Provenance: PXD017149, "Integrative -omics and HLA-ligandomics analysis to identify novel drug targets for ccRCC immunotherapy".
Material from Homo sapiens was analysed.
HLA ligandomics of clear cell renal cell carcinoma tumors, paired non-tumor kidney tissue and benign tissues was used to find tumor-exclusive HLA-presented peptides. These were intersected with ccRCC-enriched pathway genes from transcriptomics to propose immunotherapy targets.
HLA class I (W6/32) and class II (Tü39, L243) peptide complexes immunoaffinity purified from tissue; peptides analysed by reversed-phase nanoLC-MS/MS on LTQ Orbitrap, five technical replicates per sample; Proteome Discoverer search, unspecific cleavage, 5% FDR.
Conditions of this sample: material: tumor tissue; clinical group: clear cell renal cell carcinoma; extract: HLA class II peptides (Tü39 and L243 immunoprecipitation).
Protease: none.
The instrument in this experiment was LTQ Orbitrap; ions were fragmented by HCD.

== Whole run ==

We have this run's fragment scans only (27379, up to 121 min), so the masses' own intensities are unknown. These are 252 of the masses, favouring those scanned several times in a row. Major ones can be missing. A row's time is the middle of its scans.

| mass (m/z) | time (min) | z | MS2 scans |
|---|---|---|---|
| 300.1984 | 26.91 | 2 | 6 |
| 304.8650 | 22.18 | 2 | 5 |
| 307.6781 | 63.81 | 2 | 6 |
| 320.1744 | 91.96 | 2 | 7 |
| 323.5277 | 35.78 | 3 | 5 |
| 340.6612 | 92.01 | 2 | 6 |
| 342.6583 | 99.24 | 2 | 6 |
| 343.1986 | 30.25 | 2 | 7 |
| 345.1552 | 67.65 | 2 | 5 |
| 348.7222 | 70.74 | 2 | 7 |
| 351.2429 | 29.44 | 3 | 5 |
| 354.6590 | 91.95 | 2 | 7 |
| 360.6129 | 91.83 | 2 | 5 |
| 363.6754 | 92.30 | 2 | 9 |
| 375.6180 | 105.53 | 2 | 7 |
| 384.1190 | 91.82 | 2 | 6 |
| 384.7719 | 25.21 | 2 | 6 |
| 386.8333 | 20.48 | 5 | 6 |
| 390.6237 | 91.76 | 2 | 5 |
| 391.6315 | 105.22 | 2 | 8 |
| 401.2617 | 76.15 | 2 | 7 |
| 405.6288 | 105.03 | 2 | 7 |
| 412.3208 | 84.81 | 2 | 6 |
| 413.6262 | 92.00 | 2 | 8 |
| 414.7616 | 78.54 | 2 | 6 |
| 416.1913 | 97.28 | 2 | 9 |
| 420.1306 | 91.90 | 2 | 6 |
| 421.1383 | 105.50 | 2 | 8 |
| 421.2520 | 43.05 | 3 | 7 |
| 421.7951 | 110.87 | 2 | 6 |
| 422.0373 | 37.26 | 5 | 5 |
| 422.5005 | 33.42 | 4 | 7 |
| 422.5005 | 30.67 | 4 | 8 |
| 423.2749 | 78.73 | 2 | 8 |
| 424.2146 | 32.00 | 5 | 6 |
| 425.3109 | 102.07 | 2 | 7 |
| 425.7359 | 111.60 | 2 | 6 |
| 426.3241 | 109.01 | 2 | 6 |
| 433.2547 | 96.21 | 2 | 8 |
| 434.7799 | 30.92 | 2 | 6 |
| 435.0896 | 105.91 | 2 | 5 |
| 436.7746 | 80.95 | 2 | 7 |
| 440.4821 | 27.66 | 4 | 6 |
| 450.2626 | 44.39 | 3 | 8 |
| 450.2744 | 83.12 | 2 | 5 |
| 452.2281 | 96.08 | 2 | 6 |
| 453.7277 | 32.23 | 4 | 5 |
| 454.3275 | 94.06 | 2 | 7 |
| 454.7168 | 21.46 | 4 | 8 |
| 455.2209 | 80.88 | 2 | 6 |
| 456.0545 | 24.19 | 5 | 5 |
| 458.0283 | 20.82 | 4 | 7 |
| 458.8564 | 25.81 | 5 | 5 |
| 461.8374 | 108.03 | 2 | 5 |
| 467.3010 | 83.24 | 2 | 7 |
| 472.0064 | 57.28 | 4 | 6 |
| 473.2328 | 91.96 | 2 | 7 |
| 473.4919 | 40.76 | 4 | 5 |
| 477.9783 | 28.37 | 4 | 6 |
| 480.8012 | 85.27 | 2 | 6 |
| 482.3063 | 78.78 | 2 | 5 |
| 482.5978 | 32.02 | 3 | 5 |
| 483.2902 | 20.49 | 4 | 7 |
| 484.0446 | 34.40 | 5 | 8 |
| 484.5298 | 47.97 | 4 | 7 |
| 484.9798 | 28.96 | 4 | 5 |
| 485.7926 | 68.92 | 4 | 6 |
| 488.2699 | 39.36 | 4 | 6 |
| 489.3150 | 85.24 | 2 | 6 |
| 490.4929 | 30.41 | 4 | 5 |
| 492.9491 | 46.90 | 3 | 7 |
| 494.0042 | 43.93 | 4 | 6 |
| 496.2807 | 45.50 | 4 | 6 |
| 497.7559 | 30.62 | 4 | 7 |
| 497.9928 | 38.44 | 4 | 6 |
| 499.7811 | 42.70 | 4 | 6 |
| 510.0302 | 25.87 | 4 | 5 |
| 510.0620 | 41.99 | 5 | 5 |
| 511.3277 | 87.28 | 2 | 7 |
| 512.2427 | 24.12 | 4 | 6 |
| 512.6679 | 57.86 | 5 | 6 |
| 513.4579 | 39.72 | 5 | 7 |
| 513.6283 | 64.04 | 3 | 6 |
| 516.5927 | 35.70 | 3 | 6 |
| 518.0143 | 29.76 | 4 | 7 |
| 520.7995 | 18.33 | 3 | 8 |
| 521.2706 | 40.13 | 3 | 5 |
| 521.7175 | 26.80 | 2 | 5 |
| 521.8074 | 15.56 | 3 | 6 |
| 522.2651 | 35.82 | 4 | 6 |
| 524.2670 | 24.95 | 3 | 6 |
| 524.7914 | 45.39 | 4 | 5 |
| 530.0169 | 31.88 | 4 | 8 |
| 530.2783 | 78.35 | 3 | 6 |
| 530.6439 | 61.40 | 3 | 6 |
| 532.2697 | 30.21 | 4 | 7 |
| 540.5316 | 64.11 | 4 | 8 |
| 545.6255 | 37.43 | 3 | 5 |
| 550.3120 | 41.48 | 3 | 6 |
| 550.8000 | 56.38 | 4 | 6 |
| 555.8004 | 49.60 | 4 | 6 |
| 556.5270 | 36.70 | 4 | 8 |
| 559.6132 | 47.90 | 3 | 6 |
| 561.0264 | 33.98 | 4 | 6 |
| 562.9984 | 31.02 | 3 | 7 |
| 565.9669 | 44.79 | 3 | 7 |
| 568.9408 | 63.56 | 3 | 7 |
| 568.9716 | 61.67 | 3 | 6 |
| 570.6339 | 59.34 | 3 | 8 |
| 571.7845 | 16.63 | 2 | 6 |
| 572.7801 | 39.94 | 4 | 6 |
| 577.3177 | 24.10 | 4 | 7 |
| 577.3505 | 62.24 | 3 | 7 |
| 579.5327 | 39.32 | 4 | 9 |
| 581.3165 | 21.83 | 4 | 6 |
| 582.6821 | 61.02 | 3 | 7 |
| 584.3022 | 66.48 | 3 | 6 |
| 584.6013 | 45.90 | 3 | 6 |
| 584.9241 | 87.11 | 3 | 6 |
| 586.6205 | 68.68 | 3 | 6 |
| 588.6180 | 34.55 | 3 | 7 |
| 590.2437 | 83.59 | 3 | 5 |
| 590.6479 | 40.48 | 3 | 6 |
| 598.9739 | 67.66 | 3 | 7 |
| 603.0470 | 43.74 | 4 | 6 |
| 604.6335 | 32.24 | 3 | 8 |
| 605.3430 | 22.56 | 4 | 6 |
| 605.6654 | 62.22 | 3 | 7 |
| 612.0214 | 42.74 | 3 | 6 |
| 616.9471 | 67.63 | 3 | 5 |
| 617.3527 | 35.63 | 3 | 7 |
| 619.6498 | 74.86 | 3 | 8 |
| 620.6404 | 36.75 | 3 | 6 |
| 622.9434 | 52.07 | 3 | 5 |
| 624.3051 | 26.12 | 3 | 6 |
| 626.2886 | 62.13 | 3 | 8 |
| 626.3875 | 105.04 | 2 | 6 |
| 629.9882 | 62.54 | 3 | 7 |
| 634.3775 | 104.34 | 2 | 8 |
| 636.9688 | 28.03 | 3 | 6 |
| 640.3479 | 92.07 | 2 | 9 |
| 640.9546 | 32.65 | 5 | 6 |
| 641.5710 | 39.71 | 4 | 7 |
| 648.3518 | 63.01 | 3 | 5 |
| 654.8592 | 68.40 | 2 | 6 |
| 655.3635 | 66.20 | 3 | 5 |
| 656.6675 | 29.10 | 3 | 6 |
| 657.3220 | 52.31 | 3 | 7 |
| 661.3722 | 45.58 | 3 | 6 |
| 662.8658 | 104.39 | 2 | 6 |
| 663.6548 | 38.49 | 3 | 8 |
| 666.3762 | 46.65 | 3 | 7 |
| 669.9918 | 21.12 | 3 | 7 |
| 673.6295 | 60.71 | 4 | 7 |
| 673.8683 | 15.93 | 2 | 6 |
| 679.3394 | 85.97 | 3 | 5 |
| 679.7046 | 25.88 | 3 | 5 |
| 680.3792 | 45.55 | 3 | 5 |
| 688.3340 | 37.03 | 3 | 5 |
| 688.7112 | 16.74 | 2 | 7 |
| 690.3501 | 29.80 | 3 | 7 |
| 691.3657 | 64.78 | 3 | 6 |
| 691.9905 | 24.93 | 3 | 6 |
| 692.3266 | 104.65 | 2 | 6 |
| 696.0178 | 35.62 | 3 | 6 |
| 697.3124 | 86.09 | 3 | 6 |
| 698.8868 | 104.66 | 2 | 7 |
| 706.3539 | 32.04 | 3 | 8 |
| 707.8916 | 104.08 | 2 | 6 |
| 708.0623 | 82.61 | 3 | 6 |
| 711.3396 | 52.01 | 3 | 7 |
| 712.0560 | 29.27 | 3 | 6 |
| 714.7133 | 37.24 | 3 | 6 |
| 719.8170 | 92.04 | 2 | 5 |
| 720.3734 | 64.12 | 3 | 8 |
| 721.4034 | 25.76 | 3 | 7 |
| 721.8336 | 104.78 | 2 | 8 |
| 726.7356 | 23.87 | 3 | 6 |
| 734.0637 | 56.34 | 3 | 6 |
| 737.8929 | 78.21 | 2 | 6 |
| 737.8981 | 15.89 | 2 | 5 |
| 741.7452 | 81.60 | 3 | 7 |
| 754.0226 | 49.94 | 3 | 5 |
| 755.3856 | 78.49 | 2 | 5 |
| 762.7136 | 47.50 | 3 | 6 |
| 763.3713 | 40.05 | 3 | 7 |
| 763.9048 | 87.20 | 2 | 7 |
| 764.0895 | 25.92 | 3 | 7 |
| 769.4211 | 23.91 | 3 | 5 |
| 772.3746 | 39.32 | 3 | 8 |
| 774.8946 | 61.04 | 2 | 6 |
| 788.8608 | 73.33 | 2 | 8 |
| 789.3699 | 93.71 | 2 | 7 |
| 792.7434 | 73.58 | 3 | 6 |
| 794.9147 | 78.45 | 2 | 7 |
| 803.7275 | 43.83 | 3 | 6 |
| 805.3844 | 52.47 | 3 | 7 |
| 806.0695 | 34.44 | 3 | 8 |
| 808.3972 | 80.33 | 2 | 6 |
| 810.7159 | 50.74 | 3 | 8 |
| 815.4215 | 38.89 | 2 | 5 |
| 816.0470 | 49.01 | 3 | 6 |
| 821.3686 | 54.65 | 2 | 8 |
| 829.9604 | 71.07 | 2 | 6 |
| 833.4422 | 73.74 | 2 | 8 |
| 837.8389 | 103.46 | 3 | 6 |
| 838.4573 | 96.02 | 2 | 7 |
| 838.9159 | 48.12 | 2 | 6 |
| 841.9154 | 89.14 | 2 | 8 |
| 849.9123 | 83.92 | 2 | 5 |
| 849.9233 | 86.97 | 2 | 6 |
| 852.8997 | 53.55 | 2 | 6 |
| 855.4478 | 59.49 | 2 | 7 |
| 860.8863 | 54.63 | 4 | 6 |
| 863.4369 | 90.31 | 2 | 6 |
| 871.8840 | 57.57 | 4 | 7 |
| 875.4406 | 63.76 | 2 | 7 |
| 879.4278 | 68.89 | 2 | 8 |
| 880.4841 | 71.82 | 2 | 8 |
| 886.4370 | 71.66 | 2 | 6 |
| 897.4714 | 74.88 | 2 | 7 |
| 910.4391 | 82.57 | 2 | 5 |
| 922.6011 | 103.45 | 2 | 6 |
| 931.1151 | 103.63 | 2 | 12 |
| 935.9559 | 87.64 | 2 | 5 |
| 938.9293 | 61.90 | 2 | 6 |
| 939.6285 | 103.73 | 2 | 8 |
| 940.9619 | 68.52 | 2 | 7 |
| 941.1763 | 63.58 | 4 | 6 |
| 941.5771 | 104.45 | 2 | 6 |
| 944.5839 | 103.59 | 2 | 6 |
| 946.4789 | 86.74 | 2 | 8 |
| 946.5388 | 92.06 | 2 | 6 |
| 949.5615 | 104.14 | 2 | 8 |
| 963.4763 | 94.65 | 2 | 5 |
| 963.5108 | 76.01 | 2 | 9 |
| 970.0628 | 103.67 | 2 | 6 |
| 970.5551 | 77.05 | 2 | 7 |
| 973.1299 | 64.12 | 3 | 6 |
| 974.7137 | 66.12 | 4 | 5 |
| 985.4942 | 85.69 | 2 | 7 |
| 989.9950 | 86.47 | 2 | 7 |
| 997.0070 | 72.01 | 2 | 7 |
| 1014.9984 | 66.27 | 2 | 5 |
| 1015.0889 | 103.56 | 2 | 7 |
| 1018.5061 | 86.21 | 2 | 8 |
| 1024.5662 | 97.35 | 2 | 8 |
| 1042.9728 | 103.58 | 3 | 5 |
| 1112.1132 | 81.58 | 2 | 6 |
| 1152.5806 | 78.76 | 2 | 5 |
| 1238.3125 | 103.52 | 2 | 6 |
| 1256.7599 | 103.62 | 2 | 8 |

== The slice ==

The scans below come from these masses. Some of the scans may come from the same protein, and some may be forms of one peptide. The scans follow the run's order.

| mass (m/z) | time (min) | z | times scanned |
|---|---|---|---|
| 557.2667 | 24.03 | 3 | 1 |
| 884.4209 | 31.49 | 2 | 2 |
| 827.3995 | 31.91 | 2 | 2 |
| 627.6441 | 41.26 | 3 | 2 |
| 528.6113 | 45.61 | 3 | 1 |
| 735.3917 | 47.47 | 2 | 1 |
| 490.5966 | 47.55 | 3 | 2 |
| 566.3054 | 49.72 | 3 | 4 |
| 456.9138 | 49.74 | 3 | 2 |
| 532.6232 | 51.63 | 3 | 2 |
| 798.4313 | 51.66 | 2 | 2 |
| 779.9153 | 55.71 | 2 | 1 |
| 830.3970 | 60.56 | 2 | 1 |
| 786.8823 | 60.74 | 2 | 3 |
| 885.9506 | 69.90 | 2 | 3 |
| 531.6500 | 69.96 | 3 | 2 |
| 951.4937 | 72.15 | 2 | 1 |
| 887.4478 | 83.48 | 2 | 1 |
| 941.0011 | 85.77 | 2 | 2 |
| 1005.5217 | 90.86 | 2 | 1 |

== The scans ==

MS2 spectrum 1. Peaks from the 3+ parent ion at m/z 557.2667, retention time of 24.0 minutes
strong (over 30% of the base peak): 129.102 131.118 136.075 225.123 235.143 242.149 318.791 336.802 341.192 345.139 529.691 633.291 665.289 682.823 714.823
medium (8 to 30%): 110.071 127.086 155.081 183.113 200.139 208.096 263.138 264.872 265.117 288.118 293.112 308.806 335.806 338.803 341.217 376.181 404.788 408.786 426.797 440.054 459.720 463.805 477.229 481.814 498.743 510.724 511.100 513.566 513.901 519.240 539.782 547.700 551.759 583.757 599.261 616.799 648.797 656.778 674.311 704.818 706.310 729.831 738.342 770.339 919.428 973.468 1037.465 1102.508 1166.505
Candidate: IQVYEGERAM[Oxidation]TKDN
Reliability: 0.90
Also possible: nothing close
Fragment annotation: 136.08 [Y immonium]; 225.12 [b2-NH3]; 242.15 [b2]; 341.22 [b3]; 376.18 [y3]; 477.23 [y4]; 510.72 [y9-NH3++]; 519.24 [y9++]; 551.76 [y10-CH4SO++]; 583.76 [y10++]; 633.29 [y11-CH4SO++]; 656.78 [y11-NH3++]; 665.29 [y11++]; 682.82 [y12-CH4SO++]; 706.31 [y12-NH3++]; 714.82 [y12++]; 770.34 [y13-NH3++]; 973.47 [y9-CH4SO]; 1037.47 [y9]; 1102.51 [y10-CH4SO]; 1166.51 [y10]

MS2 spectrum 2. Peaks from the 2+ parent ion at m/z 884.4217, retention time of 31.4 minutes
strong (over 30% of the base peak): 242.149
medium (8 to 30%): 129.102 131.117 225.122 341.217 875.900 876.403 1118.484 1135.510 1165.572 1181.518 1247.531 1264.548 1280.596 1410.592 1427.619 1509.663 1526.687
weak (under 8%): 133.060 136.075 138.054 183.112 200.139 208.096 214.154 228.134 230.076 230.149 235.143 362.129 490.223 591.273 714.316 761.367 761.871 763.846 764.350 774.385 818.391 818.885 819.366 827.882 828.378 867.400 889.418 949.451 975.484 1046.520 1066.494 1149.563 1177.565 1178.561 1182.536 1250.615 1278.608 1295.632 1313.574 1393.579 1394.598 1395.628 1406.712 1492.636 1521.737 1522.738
Compared with scan 1, the neutral mass is about 98.05 Da heavier. Shared peaks include that scan's b2 and b3. Shifted by that mass, divided by the ion's charge: scan 1's y9 to 1135.51 (y10 here), y10 to 1264.55 (y11 here), y11++ to 714.32 (y12++ here), y12++ to 763.85 (y13++ here).
Candidate: IQVYEGERAMTKDNN
Reliability: 0.99
Also possible: nothing close
Fragment annotation: 133.06 [y1]; 136.08 [Y immonium]; 200.14 [internal QV-CO]; 214.15 [a2]; 225.12 [b2-NH3]; 228.13 [internal QV]; 230.08 [y2-NH3]; 230.15 [internal TK]; 242.15 [b2]; 341.22 [b3]; 362.13 [y3]; 490.22 [y4]; 591.27 [y5]; 714.32 [y12++]; 761.37 [b13++]; 761.87 [b13++ isotope]; 763.85 [y13++]; 764.35 [y13++ isotope]; 818.39 [b14++]; 818.89 [b14++ isotope]; 819.37 [y14-NH3++]; 827.88 [y14++]; 828.38 [y14++ isotope]; 875.90 [p-NH3++]; 876.40 [p-NH3++ isotope]; 949.45 [y8]; 975.48 [b8]; 1046.52 [b9]; 1118.48 [y10-NH3]; 1135.51 [y10]; 1149.56 [a10]; 1177.57 [b10]; 1178.56 [b10 isotope]; 1247.53 [y11-NH3]; 1250.62 [a11]; 1264.55 [y11]; 1278.61 [b11]; 1406.71 [b12]; 1410.59 [y12-NH3]; 1427.62 [y12]; 1509.66 [y13-NH3]; 1521.74 [b13]; 1522.74 [b13 isotope]; 1526.69 [y13]

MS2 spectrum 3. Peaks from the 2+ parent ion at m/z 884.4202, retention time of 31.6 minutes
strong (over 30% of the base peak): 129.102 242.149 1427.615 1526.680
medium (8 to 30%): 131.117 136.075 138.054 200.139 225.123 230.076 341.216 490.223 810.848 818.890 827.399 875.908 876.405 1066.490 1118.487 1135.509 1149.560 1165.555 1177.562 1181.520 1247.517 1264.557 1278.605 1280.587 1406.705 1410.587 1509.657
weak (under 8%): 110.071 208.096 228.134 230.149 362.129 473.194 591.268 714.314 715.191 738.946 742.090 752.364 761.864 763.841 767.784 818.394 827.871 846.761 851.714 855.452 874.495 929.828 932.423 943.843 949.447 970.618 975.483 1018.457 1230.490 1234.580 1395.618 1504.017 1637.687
Same precursor as scan 2 and at about the same time. Shared peaks include that scan's y8, y10, y11, y12, y12++, y13, y13++ and y14++.
Candidate: IQVYEGERAMTKDNN
Reliability: 0.99
Also possible: nothing close
Fragment annotation: 136.08 [Y immonium]; 200.14 [internal QV-CO]; 225.12 [b2-NH3]; 228.13 [internal QV]; 230.08 [y2-NH3]; 230.15 [internal TK]; 242.15 [b2]; 341.22 [b3]; 362.13 [y3]; 473.19 [y4-NH3]; 490.22 [y4]; 591.27 [y5]; 714.31 [y12++]; 752.36 [b13-H2O++]; 763.84 [y13++]; 818.39 [b14++]; 827.87 [y14++]; 875.91 [p-NH3++]; 876.41 [p-NH3++ isotope]; 932.42 [y8-NH3]; 949.45 [y8]; 975.48 [b8]; 1118.49 [y10-NH3]; 1135.51 [y10]; 1149.56 [a10]; 1177.56 [b10]; 1247.52 [y11-NH3]; 1264.56 [y11]; 1278.61 [b11]; 1406.71 [b12]; 1410.59 [y12-NH3]; 1427.62 [y12]; 1509.66 [y13-NH3]; 1526.68 [y13]

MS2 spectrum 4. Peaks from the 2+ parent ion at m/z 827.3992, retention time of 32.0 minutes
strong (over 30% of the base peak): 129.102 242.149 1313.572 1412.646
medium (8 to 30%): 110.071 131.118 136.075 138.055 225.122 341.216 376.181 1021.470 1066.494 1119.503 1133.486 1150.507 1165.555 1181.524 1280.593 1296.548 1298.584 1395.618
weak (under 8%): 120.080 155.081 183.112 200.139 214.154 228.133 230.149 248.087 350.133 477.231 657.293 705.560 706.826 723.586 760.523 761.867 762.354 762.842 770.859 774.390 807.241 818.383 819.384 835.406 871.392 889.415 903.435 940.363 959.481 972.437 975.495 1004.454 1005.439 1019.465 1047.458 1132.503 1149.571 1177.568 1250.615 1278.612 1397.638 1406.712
Against scan 1, this peptide measures about 15.99 Da lighter. Recurring here: scan 1's b2, b3, y3 and y4. Moved by the same mass, divided by the ion's charge: scan 1's y9 to 1021.47, y10 to 1150.51, y11++ to 657.29, y12++ to 706.83.
Candidate: IQVYEGERAMTKDN
Reliability: 0.99
Also possible: nothing close
Fragment annotation: 136.08 [Y immonium]; 200.14 [internal QV-CO]; 214.15 [a2]; 225.12 [b2-NH3]; 228.13 [internal QV]; 230.15 [internal TK]; 242.15 [b2]; 248.09 [y2]; 341.22 [b3]; 350.13 [internal YEG]; 376.18 [y3]; 477.23 [y4]; 657.29 [y11++]; 706.83 [y12++]; 762.35 [y13-NH3++]; 770.86 [y13++]; 818.38 [p-H2O++]; 819.38 [b7]; 835.41 [y7]; 975.50 [b8]; 1004.45 [y9-NH3]; 1021.47 [y9]; 1132.50 [y10-H2O]; 1133.49 [y10-NH3]; 1149.57 [a10]; 1150.51 [y10]; 1177.57 [b10]; 1250.62 [a11]; 1278.61 [b11]; 1296.55 [y11-NH3]; 1313.57 [y11]; 1395.62 [y12-NH3]; 1406.71 [b12]; 1412.65 [y12]

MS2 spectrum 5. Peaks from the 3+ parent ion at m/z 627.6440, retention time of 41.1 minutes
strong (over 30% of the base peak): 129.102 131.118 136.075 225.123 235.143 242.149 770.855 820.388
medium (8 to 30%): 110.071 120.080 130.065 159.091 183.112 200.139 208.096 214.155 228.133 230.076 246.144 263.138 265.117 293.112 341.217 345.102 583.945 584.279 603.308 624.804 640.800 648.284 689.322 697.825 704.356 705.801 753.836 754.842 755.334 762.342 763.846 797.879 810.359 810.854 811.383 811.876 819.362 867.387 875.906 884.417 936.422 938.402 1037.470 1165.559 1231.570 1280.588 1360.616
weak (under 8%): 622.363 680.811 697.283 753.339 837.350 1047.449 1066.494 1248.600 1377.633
Compared with scan 2, the neutral mass is about 113.08 Da heavier. Recurring here: scan 2's b2 and b3. Shifted by that mass: that scan's y1 to 246.14 (y2 here), y4 to 603.31 (y5 here), y5 to 704.36 (y6 here), y10 to 1248.60 (y11 here), y11 to 1377.63 (y12 here).
Candidate: IQVYEGERAMTKDNNL
Reliability: 0.99
Also possible: nothing close
Fragment annotation: 136.08 [Y immonium]; 214.16 [a2]; 225.12 [b2-NH3]; 228.13 [y2-H2O]; 230.08 [internal DN]; 235.14 [internal VY-CO]; 242.15 [b2]; 246.14 [y2]; 263.14 [internal VY]; 265.12 [internal YE-CO]; 293.11 [internal YE]; 341.22 [b3]; 603.31 [y5]; 624.80 [y11++]; 680.81 [y12-NH3++]; 689.32 [y12++]; 704.36 [y6]; 762.34 [y13-NH3++]; 770.86 [y13++]; 811.38 [y14-H2O++]; 811.88 [y14-NH3++]; 820.39 [y14++]; 875.91 [y15-NH3++]; 884.42 [y15++]; 1231.57 [y11-NH3]; 1248.60 [y11]; 1360.62 [y12-NH3]; 1377.63 [y12]

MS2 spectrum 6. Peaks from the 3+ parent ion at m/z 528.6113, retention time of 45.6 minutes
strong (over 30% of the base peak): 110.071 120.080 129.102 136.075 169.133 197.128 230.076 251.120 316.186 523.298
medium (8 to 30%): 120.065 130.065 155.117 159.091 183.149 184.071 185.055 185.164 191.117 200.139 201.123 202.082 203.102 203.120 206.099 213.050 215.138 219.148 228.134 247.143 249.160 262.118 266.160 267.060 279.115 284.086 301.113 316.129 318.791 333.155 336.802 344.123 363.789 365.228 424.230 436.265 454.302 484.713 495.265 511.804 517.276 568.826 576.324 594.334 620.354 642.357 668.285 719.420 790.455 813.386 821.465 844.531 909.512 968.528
Candidate: NDAFNLASAHKVPVT
Reliability: 0.99
Also possible: nothing close
Fragment annotation: 110.07 [H immonium]; 120.07 [y1]; 120.08 [F immonium]; 201.12 [y2-H2O]; 202.08 [a2]; 213.05 [b2-NH3]; 230.08 [b2]; 284.09 [b3-NH3]; 301.11 [b3]; 316.19 [y3]; 333.16 [internal AFN]; 365.23 [internal HKV]; 424.23 [internal SAHK]; 436.27 [internal AHKV]; 511.80 [y10++]; 568.83 [y11++]; 642.36 [y12++]; 909.51 [y9]

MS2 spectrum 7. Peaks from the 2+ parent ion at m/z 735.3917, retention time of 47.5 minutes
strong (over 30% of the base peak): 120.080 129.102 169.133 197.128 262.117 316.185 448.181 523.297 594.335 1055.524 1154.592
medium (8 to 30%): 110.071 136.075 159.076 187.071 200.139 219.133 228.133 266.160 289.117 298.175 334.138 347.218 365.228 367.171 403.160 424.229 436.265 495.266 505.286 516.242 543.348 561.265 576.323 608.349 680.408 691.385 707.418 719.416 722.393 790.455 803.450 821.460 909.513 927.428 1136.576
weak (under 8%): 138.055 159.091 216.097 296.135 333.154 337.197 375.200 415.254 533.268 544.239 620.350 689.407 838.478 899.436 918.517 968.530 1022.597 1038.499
Against scan 6, the neutral mass is about 114.04 Da lighter. Recurring here: scan 6's y3 and y9. Moved by the same mass: scan 6's b3 to 187.07 (b2 here).
Candidate: DAFNLASAHKVPVT
Reliability: 0.99
Also possible: nothing close
Fragment annotation: 110.07 [H immonium]; 120.08 [F immonium]; 159.08 [a2]; 169.13 [internal VP-CO]; 187.07 [b2]; 197.13 [internal VP]; 200.14 [internal NL-CO]; 219.13 [y2]; 228.13 [internal NL]; 262.12 [internal FN]; 266.16 [internal HK]; 296.14 [internal SAH]; 298.18 [y3-H2O]; 316.19 [y3]; 333.15 [internal AFN]; 334.14 [b3]; 337.20 [internal AHK]; 365.23 [internal HKV]; 367.17 [internal ASAH]; 375.20 [internal FNL]; 415.25 [y4]; 424.23 [internal SAHK]; 436.27 [internal AHKV]; 448.18 [b4]; 533.27 [a5]; 543.35 [y5]; 544.24 [b5-NH3]; 561.27 [b5]; 680.41 [y6]; 838.48 [y8]; 899.44 [a9]; 909.51 [y9]; 927.43 [b9]; 1022.60 [y10]; 1038.50 [b10-NH3]; 1055.52 [b10]; 1136.58 [b11-H2O]; 1154.59 [b11]

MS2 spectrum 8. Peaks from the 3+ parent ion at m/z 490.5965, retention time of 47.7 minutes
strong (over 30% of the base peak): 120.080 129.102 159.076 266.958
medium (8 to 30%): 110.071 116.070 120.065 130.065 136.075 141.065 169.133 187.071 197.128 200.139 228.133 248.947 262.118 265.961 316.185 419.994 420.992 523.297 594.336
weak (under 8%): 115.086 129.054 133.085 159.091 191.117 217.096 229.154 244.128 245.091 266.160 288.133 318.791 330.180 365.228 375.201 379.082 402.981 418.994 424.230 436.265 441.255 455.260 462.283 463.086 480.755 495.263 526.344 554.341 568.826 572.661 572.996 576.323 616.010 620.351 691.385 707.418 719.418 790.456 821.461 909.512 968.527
The same neutral mass as scan 7, at another charge and at about the same time. The peaks in common include that scan's b2, y3 and y9.
Candidate: DAFNLASAHKVPVT
Reliability: 0.90
Also possible: nothing close
Fragment annotation: 110.07 [H immonium]; 120.07 [y1]; 120.08 [F immonium]; 159.08 [a2]; 187.07 [b2]; 316.19 [y3]; 365.23 [internal HKV]; 375.20 [internal FNL]; 424.23 [internal SAHK]; 436.27 [internal AHKV]; 455.26 [y9++]; 462.28 [internal HKVP]; 568.83 [y11++]; 909.51 [y9]

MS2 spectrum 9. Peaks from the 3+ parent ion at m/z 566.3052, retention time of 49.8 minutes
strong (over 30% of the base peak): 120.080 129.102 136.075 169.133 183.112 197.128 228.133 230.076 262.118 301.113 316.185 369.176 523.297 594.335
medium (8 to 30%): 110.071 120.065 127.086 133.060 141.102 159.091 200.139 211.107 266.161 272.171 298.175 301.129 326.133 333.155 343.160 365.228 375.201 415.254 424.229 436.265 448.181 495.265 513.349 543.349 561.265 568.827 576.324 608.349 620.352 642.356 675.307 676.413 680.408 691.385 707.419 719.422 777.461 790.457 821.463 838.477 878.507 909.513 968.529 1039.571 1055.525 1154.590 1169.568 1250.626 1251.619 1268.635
Relative to scan 6, this peptide measures about 113.08 Da heavier. Recurring here: scan 6's y1, y3, y9, y11++ and y12++. Shifted by that mass: that scan's b2 to 343.16 (b3 here).
Candidate: INDAFNLASAHKVPVT
Reliability: 0.99
Also possible: nothing close
Fragment annotation: 110.07 [H immonium]; 120.07 [y1]; 120.08 [F immonium]; 200.14 [a2]; 211.11 [b2-NH3]; 228.13 [b2]; 298.18 [y3-H2O]; 301.11 [internal NDA]; 316.19 [y3]; 326.13 [b3-NH3]; 333.16 [internal AFN]; 343.16 [b3]; 365.23 [internal HKV]; 375.20 [internal FNL]; 415.25 [y4]; 424.23 [internal SAHK]; 436.27 [internal AHKV]; 448.18 [internal NDAF]; 543.35 [y5]; 561.27 [b5]; 568.83 [y11++]; 642.36 [y12++]; 675.31 [b6]; 680.41 [y6]; 838.48 [y8]; 909.51 [y9]

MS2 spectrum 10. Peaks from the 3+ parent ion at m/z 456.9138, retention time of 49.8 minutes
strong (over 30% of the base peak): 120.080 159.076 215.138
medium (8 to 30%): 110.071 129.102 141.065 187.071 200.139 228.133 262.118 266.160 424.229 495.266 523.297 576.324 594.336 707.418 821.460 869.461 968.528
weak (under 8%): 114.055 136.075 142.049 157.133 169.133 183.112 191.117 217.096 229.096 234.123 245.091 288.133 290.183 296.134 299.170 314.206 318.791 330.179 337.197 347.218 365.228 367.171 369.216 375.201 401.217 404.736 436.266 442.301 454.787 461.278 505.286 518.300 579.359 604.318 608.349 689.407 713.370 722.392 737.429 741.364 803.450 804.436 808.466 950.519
Compared with scan 8, this peptide measures about 101.05 Da lighter. Shared peaks include that scan's b2. Shifted by that mass, divided by the ion's charge: scan 8's y3 to 215.14 (y2 here), y9 to 808.47 (y8 here), y9++ to 404.74 (y8++ here), y11++ to 518.30 (y10++ here).
Candidate: DAFNLASAHKVPV
Reliability: 0.99
Also possible: nothing close
Fragment annotation: 110.07 [H immonium]; 120.08 [F immonium]; 159.08 [a2]; 187.07 [b2]; 200.14 [internal NL-CO]; 215.14 [y2]; 228.13 [internal NL]; 234.12 [internal FN-CO]; 262.12 [internal FN]; 266.16 [internal HK]; 290.18 [y5++]; 296.13 [internal SAH]; 299.17 [internal NLA]; 314.21 [y3]; 337.20 [internal AHK]; 365.23 [internal HKV]; 367.17 [internal ASAH]; 369.22 [y7++]; 375.20 [internal FNL]; 404.74 [y8++]; 424.23 [internal SAHK]; 436.27 [internal AHKV]; 442.30 [y4]; 461.28 [y9++]; 518.30 [y10++]; 579.36 [y5]; 737.43 [y7]; 808.47 [y8]

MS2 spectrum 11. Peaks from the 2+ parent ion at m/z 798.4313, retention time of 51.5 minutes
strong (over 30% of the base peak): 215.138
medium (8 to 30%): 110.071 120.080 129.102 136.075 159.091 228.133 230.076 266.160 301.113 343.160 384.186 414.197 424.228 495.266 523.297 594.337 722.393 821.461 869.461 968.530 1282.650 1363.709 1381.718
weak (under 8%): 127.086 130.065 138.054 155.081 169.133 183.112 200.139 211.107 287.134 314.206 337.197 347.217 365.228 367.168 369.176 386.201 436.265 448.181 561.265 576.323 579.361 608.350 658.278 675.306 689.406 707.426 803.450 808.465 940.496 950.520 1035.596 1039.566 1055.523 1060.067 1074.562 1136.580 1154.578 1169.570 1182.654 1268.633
Against scan 9, the neutral mass is about 101.05 Da lighter. The peaks in common include scan 9's b2, b3, b5 and b6. Shifted by that mass: scan 9's y3 to 215.14 (y2 here), y4 to 314.21 (y3 here), y6 to 579.36 (y5 here), y9 to 808.47 (y8 here).
Candidate: INDAFNLASAHKVPV
Reliability: 0.99
Also possible: nothing close
Fragment annotation: 110.07 [H immonium]; 120.08 [F immonium]; 200.14 [a2]; 211.11 [b2-NH3]; 215.14 [y2]; 228.13 [b2]; 230.08 [internal ND]; 266.16 [internal HK]; 301.11 [internal NDA]; 314.21 [y3]; 337.20 [internal AHK]; 343.16 [b3]; 365.23 [internal HKV]; 367.17 [internal ASAH]; 386.20 [a4]; 414.20 [b4]; 424.23 [internal SAHK]; 436.27 [internal AHKV]; 448.18 [internal NDAF]; 561.27 [b5]; 579.36 [y5]; 658.28 [b6-NH3]; 675.31 [b6]; 808.47 [y8]; 1035.60 [y10]; 1182.65 [y11]; 1282.65 [b12]; 1363.71 [b13-H2O]; 1381.72 [b13]

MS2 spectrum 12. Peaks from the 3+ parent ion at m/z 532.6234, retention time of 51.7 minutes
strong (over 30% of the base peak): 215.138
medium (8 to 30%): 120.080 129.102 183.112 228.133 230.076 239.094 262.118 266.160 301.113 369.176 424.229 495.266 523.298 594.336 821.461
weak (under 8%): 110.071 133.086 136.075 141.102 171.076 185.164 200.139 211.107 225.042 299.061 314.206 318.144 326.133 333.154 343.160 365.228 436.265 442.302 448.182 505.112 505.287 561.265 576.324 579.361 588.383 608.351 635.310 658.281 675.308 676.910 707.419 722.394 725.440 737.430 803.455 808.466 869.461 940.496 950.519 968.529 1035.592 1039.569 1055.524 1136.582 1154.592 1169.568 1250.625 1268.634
The same neutral mass as scan 11, at another charge and at about the same time. Shared peaks include scan 11's b3, b5, b6, y2, y3, y5, y8 and y10.
Candidate: INDAFNLASAHKVPV
Reliability: 0.99
Also possible: nothing close
Fragment annotation: 110.07 [H immonium]; 120.08 [F immonium]; 200.14 [a2]; 211.11 [b2-NH3]; 215.14 [y2]; 228.13 [b2]; 301.11 [internal NDA]; 314.21 [y3]; 326.13 [b3-NH3]; 333.15 [internal AFN]; 343.16 [b3]; 365.23 [internal HKV]; 424.23 [internal SAHK]; 436.27 [internal AHKV]; 442.30 [y4]; 448.18 [internal NDAF]; 561.27 [b5]; 579.36 [y5]; 658.28 [b6-NH3]; 675.31 [b6]; 737.43 [y7]; 808.47 [y8]; 1035.59 [y10]

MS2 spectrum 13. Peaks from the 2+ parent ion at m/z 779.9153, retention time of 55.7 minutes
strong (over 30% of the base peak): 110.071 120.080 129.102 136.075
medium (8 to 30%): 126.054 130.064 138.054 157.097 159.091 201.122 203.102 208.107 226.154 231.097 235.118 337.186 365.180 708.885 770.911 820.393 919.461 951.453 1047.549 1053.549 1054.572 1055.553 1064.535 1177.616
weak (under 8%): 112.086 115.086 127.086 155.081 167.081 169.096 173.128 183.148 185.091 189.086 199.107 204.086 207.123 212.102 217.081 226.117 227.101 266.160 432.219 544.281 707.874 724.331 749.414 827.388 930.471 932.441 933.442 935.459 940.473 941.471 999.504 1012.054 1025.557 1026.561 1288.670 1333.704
Candidate: QPGVLIQVYEGERA
Reliability: 0.90
Also possible: nothing close
Fragment annotation: 112.09 [R-NH3 immonium]; 136.08 [Y immonium]; 208.11 [b2-H2O]; 226.12 [b2]; 365.18 [b4-NH3]; 432.22 [y4]; 724.33 [y6]; 770.91 [p-H2O++]; 933.44 [y8-H2O]; 951.45 [y8]; 1064.54 [y9]; 1177.62 [y10]; 1333.70 [y12]
Likely interfering peptide: SPEDLERLLPHKVFEGNRPT, charge 3, m/z 778.75; its peaks: 185.09 [b2]; 544.28 [y5]; 820.39 [y7]; 827.39 [b7]; 919.46 [y8]; 940.47 [b8]; 1047.55 [y9]; 1053.55 [b9]

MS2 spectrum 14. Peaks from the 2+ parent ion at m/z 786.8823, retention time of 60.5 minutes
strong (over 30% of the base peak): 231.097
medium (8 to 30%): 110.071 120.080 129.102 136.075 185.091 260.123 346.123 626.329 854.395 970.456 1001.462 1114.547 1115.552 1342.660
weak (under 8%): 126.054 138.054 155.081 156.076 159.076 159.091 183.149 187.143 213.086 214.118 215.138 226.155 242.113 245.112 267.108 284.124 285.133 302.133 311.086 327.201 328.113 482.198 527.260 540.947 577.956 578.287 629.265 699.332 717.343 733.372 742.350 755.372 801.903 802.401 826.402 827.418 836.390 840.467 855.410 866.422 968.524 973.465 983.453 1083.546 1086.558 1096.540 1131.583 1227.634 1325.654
Candidate: TGTLSQEHFLLDPD
Reliability: 0.99
Also possible: nothing close
Fragment annotation: 110.07 [H immonium]; 120.08 [F immonium]; 159.08 [b2]; 187.14 [internal TL-CO]; 213.09 [y2-H2O]; 215.14 [internal TL]; 231.10 [y2]; 242.11 [b3-H2O]; 260.12 [b3]; 267.11 [internal EH]; 285.13 [internal HF]; 328.11 [y3-H2O]; 346.12 [y3]; 482.20 [internal SQEH]; 527.26 [internal EHFL]; 699.33 [b7-H2O]; 717.34 [b7]; 826.40 [a8]; 836.39 [b8-H2O]; 854.40 [b8]; 973.47 [a9]; 983.45 [b9-H2O]; 1001.46 [b9]; 1086.56 [a10]; 1096.54 [b10-H2O]; 1114.55 [b10]; 1115.55 [b10 isotope]; 1227.63 [b11]; 1342.66 [b12]

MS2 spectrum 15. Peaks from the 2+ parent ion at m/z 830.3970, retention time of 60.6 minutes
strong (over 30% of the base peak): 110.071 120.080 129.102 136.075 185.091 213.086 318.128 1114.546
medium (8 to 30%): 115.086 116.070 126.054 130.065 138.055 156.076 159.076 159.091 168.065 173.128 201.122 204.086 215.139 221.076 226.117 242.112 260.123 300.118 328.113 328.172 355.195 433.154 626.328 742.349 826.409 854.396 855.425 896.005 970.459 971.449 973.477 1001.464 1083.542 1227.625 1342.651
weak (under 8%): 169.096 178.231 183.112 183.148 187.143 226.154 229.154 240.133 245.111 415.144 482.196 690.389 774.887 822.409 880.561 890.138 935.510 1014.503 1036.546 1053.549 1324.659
Compared with scan 14, this peptide measures about 87.03 Da heavier. The peaks in common include scan 14's b2, b3, b8, b9, b10, b11 and b12. Shifted by that mass: scan 14's y2 to 318.13 (y3 here), y3 to 433.15 (y4 here).
Candidate: TGTLSQEHFLLDPDS
Reliability: 0.99
Also possible: nothing close
Fragment annotation: 110.07 [H immonium]; 120.08 [F immonium]; 159.08 [b2]; 173.13 [internal LS-CO]; 183.11 [internal LS-H2O]; 185.09 [internal DP-CO]; 187.14 [internal TL-CO]; 201.12 [internal LS]; 213.09 [internal DP]; 215.14 [internal TL]; 221.08 [y2]; 242.11 [b3-H2O]; 260.12 [b3]; 300.12 [y3-H2O]; 318.13 [y3]; 328.11 [internal DPD]; 355.20 [b4-H2O]; 415.14 [y4-H2O]; 433.15 [y4]; 482.20 [internal SQEH]; 742.35 [y13-H2O++]; 854.40 [b8]; 1001.46 [b9]; 1114.55 [b10]; 1227.63 [b11]; 1324.66 [b12-H2O]; 1342.65 [b12]

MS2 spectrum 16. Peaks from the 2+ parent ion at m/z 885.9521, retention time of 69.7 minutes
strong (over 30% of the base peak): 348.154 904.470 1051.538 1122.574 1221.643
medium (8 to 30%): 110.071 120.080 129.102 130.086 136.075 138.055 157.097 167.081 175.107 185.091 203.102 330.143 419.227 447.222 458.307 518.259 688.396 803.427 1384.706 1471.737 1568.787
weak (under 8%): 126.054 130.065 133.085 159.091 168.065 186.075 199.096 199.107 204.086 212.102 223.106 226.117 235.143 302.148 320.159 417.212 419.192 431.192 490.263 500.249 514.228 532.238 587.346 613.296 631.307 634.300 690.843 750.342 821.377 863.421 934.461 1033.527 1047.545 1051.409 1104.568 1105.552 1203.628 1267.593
Candidate: TTPSYVAFTDTERLIG
Reliability: 0.99
Also possible: nothing close
Fragment annotation: 120.08 [F immonium]; 136.08 [Y immonium]; 175.11 [a2]; 185.09 [b2-H2O]; 199.11 [internal TP]; 203.10 [b2]; 302.15 [internal AFT-H2O]; 320.16 [internal AFT]; 330.14 [internal PSY-H2O]; 348.15 [internal PSY]; 419.23 [internal VAFT]; 447.22 [internal PSYV]; 458.31 [y4]; 518.26 [internal PSYVA]; 532.24 [b5-H2O]; 587.35 [y5]; 631.31 [b6-H2O]; 688.40 [y6]; 803.43 [y7]; 904.47 [y8]; 1033.53 [y9-H2O]; 1051.54 [y9]; 1104.57 [y10-H2O]; 1105.55 [y10-NH3]; 1122.57 [y10]; 1203.63 [y11-H2O]; 1221.64 [y11]; 1384.71 [y12]; 1471.74 [y13]; 1568.79 [y14]

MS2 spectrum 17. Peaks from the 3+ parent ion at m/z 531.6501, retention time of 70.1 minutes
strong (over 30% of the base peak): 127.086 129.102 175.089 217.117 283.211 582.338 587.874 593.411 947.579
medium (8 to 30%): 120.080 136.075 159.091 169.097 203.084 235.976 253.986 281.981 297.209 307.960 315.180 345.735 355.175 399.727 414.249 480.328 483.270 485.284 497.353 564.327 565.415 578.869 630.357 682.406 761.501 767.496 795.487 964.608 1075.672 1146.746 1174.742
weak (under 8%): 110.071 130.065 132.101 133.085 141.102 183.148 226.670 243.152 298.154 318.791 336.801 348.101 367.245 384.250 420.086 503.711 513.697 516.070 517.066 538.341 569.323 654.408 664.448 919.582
Candidate: AMPLRLLPAWKVPT
Reliability: 0.90
Also possible: nothing close
Fragment annotation: 159.09 [W immonium]; 175.09 [a2]; 203.08 [b2]; 217.12 [y2]; 355.18 [internal PAW]; 367.25 [internal PLR]; 399.73 [y7++]; 414.25 [internal WKV]; 480.33 [internal PLRL]; 483.27 [internal PAWK]; 485.28 [internal AWKV]; 569.32 [b5]; 582.34 [internal PAWKV]; 593.41 [internal PLRLL]; 630.36 [y5]; 654.41 [a6]; 682.41 [b6]; 767.50 [a7]; 795.49 [b7]

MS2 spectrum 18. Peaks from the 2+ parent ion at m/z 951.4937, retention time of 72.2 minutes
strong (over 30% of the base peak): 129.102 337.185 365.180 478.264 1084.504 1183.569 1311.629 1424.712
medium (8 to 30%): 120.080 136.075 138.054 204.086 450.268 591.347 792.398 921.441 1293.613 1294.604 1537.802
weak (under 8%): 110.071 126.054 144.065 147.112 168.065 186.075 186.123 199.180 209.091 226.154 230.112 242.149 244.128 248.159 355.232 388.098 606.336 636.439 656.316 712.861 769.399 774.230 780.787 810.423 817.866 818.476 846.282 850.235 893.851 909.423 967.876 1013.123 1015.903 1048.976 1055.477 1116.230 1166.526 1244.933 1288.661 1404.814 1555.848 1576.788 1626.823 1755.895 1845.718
Candidate: [Gln->pyro-Glu]-QPGVLIQVYEGERAMTK
Reliability: 0.99
Also possible: nothing close
Fragment annotation: 129.10 [y1-H2O]; 136.08 [Y immonium]; 147.11 [y1]; 209.09 [b2]; 242.15 [internal IQ]; 248.16 [y2]; 337.19 [a4]; 355.23 [internal LIQ]; 365.18 [b4]; 450.27 [a5]; 478.26 [b5]; 591.35 [b6]; 606.34 [y5]; 656.32 [y11++]; 712.86 [y12++]; 769.40 [y13++]; 792.40 [y7]; 810.42 [y14-NH3++]; 818.48 [b8]; 921.44 [y8]; 1084.50 [y9]; 1183.57 [y10]; 1293.61 [y11-H2O]; 1294.60 [y11-NH3]; 1311.63 [y11]; 1424.71 [y12]; 1537.80 [y13]

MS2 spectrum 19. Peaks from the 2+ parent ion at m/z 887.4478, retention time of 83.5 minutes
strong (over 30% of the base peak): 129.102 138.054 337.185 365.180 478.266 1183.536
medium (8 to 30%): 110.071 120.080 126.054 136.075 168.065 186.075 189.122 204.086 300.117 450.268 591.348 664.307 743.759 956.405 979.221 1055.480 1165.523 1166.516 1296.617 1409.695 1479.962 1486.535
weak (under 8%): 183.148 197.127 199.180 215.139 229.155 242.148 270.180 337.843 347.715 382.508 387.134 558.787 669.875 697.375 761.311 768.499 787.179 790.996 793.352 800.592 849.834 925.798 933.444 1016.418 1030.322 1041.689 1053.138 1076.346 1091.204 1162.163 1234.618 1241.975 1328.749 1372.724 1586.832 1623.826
Against scan 18, the neutral mass is about 128.09 Da lighter. Recurring here: that scan's b4, b5 and b6. Moved by the same mass: that scan's y7 to 664.31 (y6 here), y8 to 793.35 (y7 here), y9 to 956.41 (y8 here), y10 to 1055.48 (y9 here), y11 to 1183.54 (y10 here).
Candidate: [Gln->pyro-Glu]-QPGVLIQVYEGERAMT
Reliability: 0.90
Also possible: nothing close
Fragment annotation: 136.08 [Y immonium]; 270.18 [internal GVL]; 337.19 [a4]; 365.18 [b4]; 450.27 [a5]; 478.27 [b5]; 591.35 [b6]; 664.31 [y6]; 793.35 [y7]; 956.41 [y8]; 1055.48 [y9]; 1165.52 [y10-H2O]; 1166.52 [y10-NH3]; 1183.54 [y10]; 1296.62 [y11]; 1409.70 [y12]

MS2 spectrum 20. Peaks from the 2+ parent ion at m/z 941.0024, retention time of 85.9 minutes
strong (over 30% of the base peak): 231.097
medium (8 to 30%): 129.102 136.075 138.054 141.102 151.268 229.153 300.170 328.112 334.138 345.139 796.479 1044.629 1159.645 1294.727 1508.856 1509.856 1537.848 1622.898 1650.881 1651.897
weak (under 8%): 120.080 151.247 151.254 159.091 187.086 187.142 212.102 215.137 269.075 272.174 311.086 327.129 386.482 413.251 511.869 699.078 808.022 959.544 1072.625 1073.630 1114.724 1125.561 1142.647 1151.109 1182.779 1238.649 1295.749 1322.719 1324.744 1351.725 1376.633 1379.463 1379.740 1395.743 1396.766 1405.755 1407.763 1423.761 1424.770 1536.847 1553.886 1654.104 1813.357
Candidate: LWILNRYLSYTLNPD
Reliability: 0.99
Also possible: nothing close
Fragment annotation: 136.08 [Y immonium]; 159.09 [W immonium]; 187.14 [internal TL-CO]; 212.10 [internal NP]; 215.14 [internal TL]; 231.10 [y2]; 272.17 [a2]; 300.17 [b2]; 327.13 [y3-H2O]; 328.11 [y3-NH3]; 345.14 [y3]; 413.25 [b3]; 796.48 [b6]; 959.54 [b7]; 1044.63 [a8]; 1072.63 [b8]; 1073.63 [b8 isotope]; 1159.65 [b9]; 1294.73 [a10]; 1322.72 [b10]; 1405.76 [b11-H2O]; 1423.76 [b11]; 1424.77 [b11 isotope]; 1508.86 [a12]; 1509.86 [a12 isotope]; 1536.85 [b12]; 1537.85 [b12 isotope]; 1622.90 [a13]; 1650.88 [b13]; 1651.90 [b13 isotope]

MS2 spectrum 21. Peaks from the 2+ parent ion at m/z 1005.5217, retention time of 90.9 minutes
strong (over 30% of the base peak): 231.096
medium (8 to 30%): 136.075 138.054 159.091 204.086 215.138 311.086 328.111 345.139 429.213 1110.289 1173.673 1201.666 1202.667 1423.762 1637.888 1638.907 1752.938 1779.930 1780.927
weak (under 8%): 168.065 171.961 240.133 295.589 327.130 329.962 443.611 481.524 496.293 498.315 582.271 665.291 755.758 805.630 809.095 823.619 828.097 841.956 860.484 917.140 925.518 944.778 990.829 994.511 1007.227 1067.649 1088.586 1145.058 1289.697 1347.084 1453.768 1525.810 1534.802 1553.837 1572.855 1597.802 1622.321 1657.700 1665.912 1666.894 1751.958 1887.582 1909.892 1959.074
Relative to scan 20, this peptide measures about 129.04 Da heavier. The peaks in common include scan 20's y2 and y3. Shifted by that mass: scan 20's b2 to 429.21 (b3 here), b6 to 925.52 (b7 here), b7 to 1088.59 (b8 here), b8 to 1201.67 (b9 here), b12 to 1665.91 (b13 here).
Candidate: ELWILNRYLSYTLNPD
Reliability: 0.90
Also possible: nothing close
Fragment annotation: 136.08 [Y immonium]; 159.09 [W immonium]; 215.14 [a2]; 231.10 [y2]; 327.13 [y3-H2O]; 328.11 [y3-NH3]; 345.14 [y3]; 429.21 [b3]; 925.52 [b7]; 1088.59 [b8]; 1173.67 [a9]; 1201.67 [b9]; 1202.67 [b9 isotope]; 1534.80 [b12-H2O]; 1637.89 [a13]; 1665.91 [b13]; 1779.93 [b14]; 1780.93 [b14 isotope]

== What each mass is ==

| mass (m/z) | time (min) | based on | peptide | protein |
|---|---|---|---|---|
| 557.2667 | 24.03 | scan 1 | IQVYEGERAM[Oxidation]TKDN | HSPA1L (or a close relative) |
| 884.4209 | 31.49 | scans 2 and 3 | IQVYEGERAMTKDNN | HSPA1L (or a close relative) |
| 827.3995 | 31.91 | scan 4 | IQVYEGERAMTKDN | HSPA1L (or a close relative) |
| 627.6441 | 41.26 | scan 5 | IQVYEGERAMTKDNNL | HSPA1L (or a close relative) |
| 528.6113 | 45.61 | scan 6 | NDAFNLASAHKVPVT | ANPEP |
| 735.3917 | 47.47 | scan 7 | DAFNLASAHKVPVT | ANPEP |
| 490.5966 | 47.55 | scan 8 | DAFNLASAHKVPVT | ANPEP |
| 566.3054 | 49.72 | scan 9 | INDAFNLASAHKVPVT | ANPEP |
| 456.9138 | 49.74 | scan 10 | DAFNLASAHKVPV | ANPEP |
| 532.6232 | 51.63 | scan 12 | INDAFNLASAHKVPV | ANPEP |
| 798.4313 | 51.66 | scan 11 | INDAFNLASAHKVPV | ANPEP |
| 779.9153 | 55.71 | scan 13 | QPGVLIQVYEGERA | HSPA1L (or a close relative) |
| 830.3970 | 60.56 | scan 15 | TGTLSQEHFLLDPDS | ANPEP |
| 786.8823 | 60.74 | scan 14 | TGTLSQEHFLLDPD | ANPEP |
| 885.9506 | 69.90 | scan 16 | TTPSYVAFTDTERLIG | HSPA1L (or a close relative) |
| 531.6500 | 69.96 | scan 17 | AMPLRLLPAWKVPT | STEAP3 |
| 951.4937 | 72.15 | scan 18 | [Gln->pyro-Glu]-QPGVLIQVYEGERAMTK | HSPA1L (or a close relative) |
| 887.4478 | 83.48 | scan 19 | [Gln->pyro-Glu]-QPGVLIQVYEGERAMT | HSPA1L (or a close relative) |
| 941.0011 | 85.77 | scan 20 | LWILNRYLSYTLNPD | ANPEP |
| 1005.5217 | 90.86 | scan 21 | ELWILNRYLSYTLNPD | ANPEP |

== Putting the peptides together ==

- Scans 1, 2, 3, 4, 5, 13, 16, 18 and 19: 7 peptides of Heat shock 70 kDa protein 1-like (HSPA1L, P34931). These scans cover residues 39-54 and 437-457 of its 641 residues. Each could also come from a close relative.
- Scans 6, 7, 8, 9, 10, 11, 12, 14, 15, 20 and 21: 9 peptides of Aminopeptidase N (ANPEP, P15144). These scans cover residues 558-572, 662-677 and 837-852 of its 967 residues.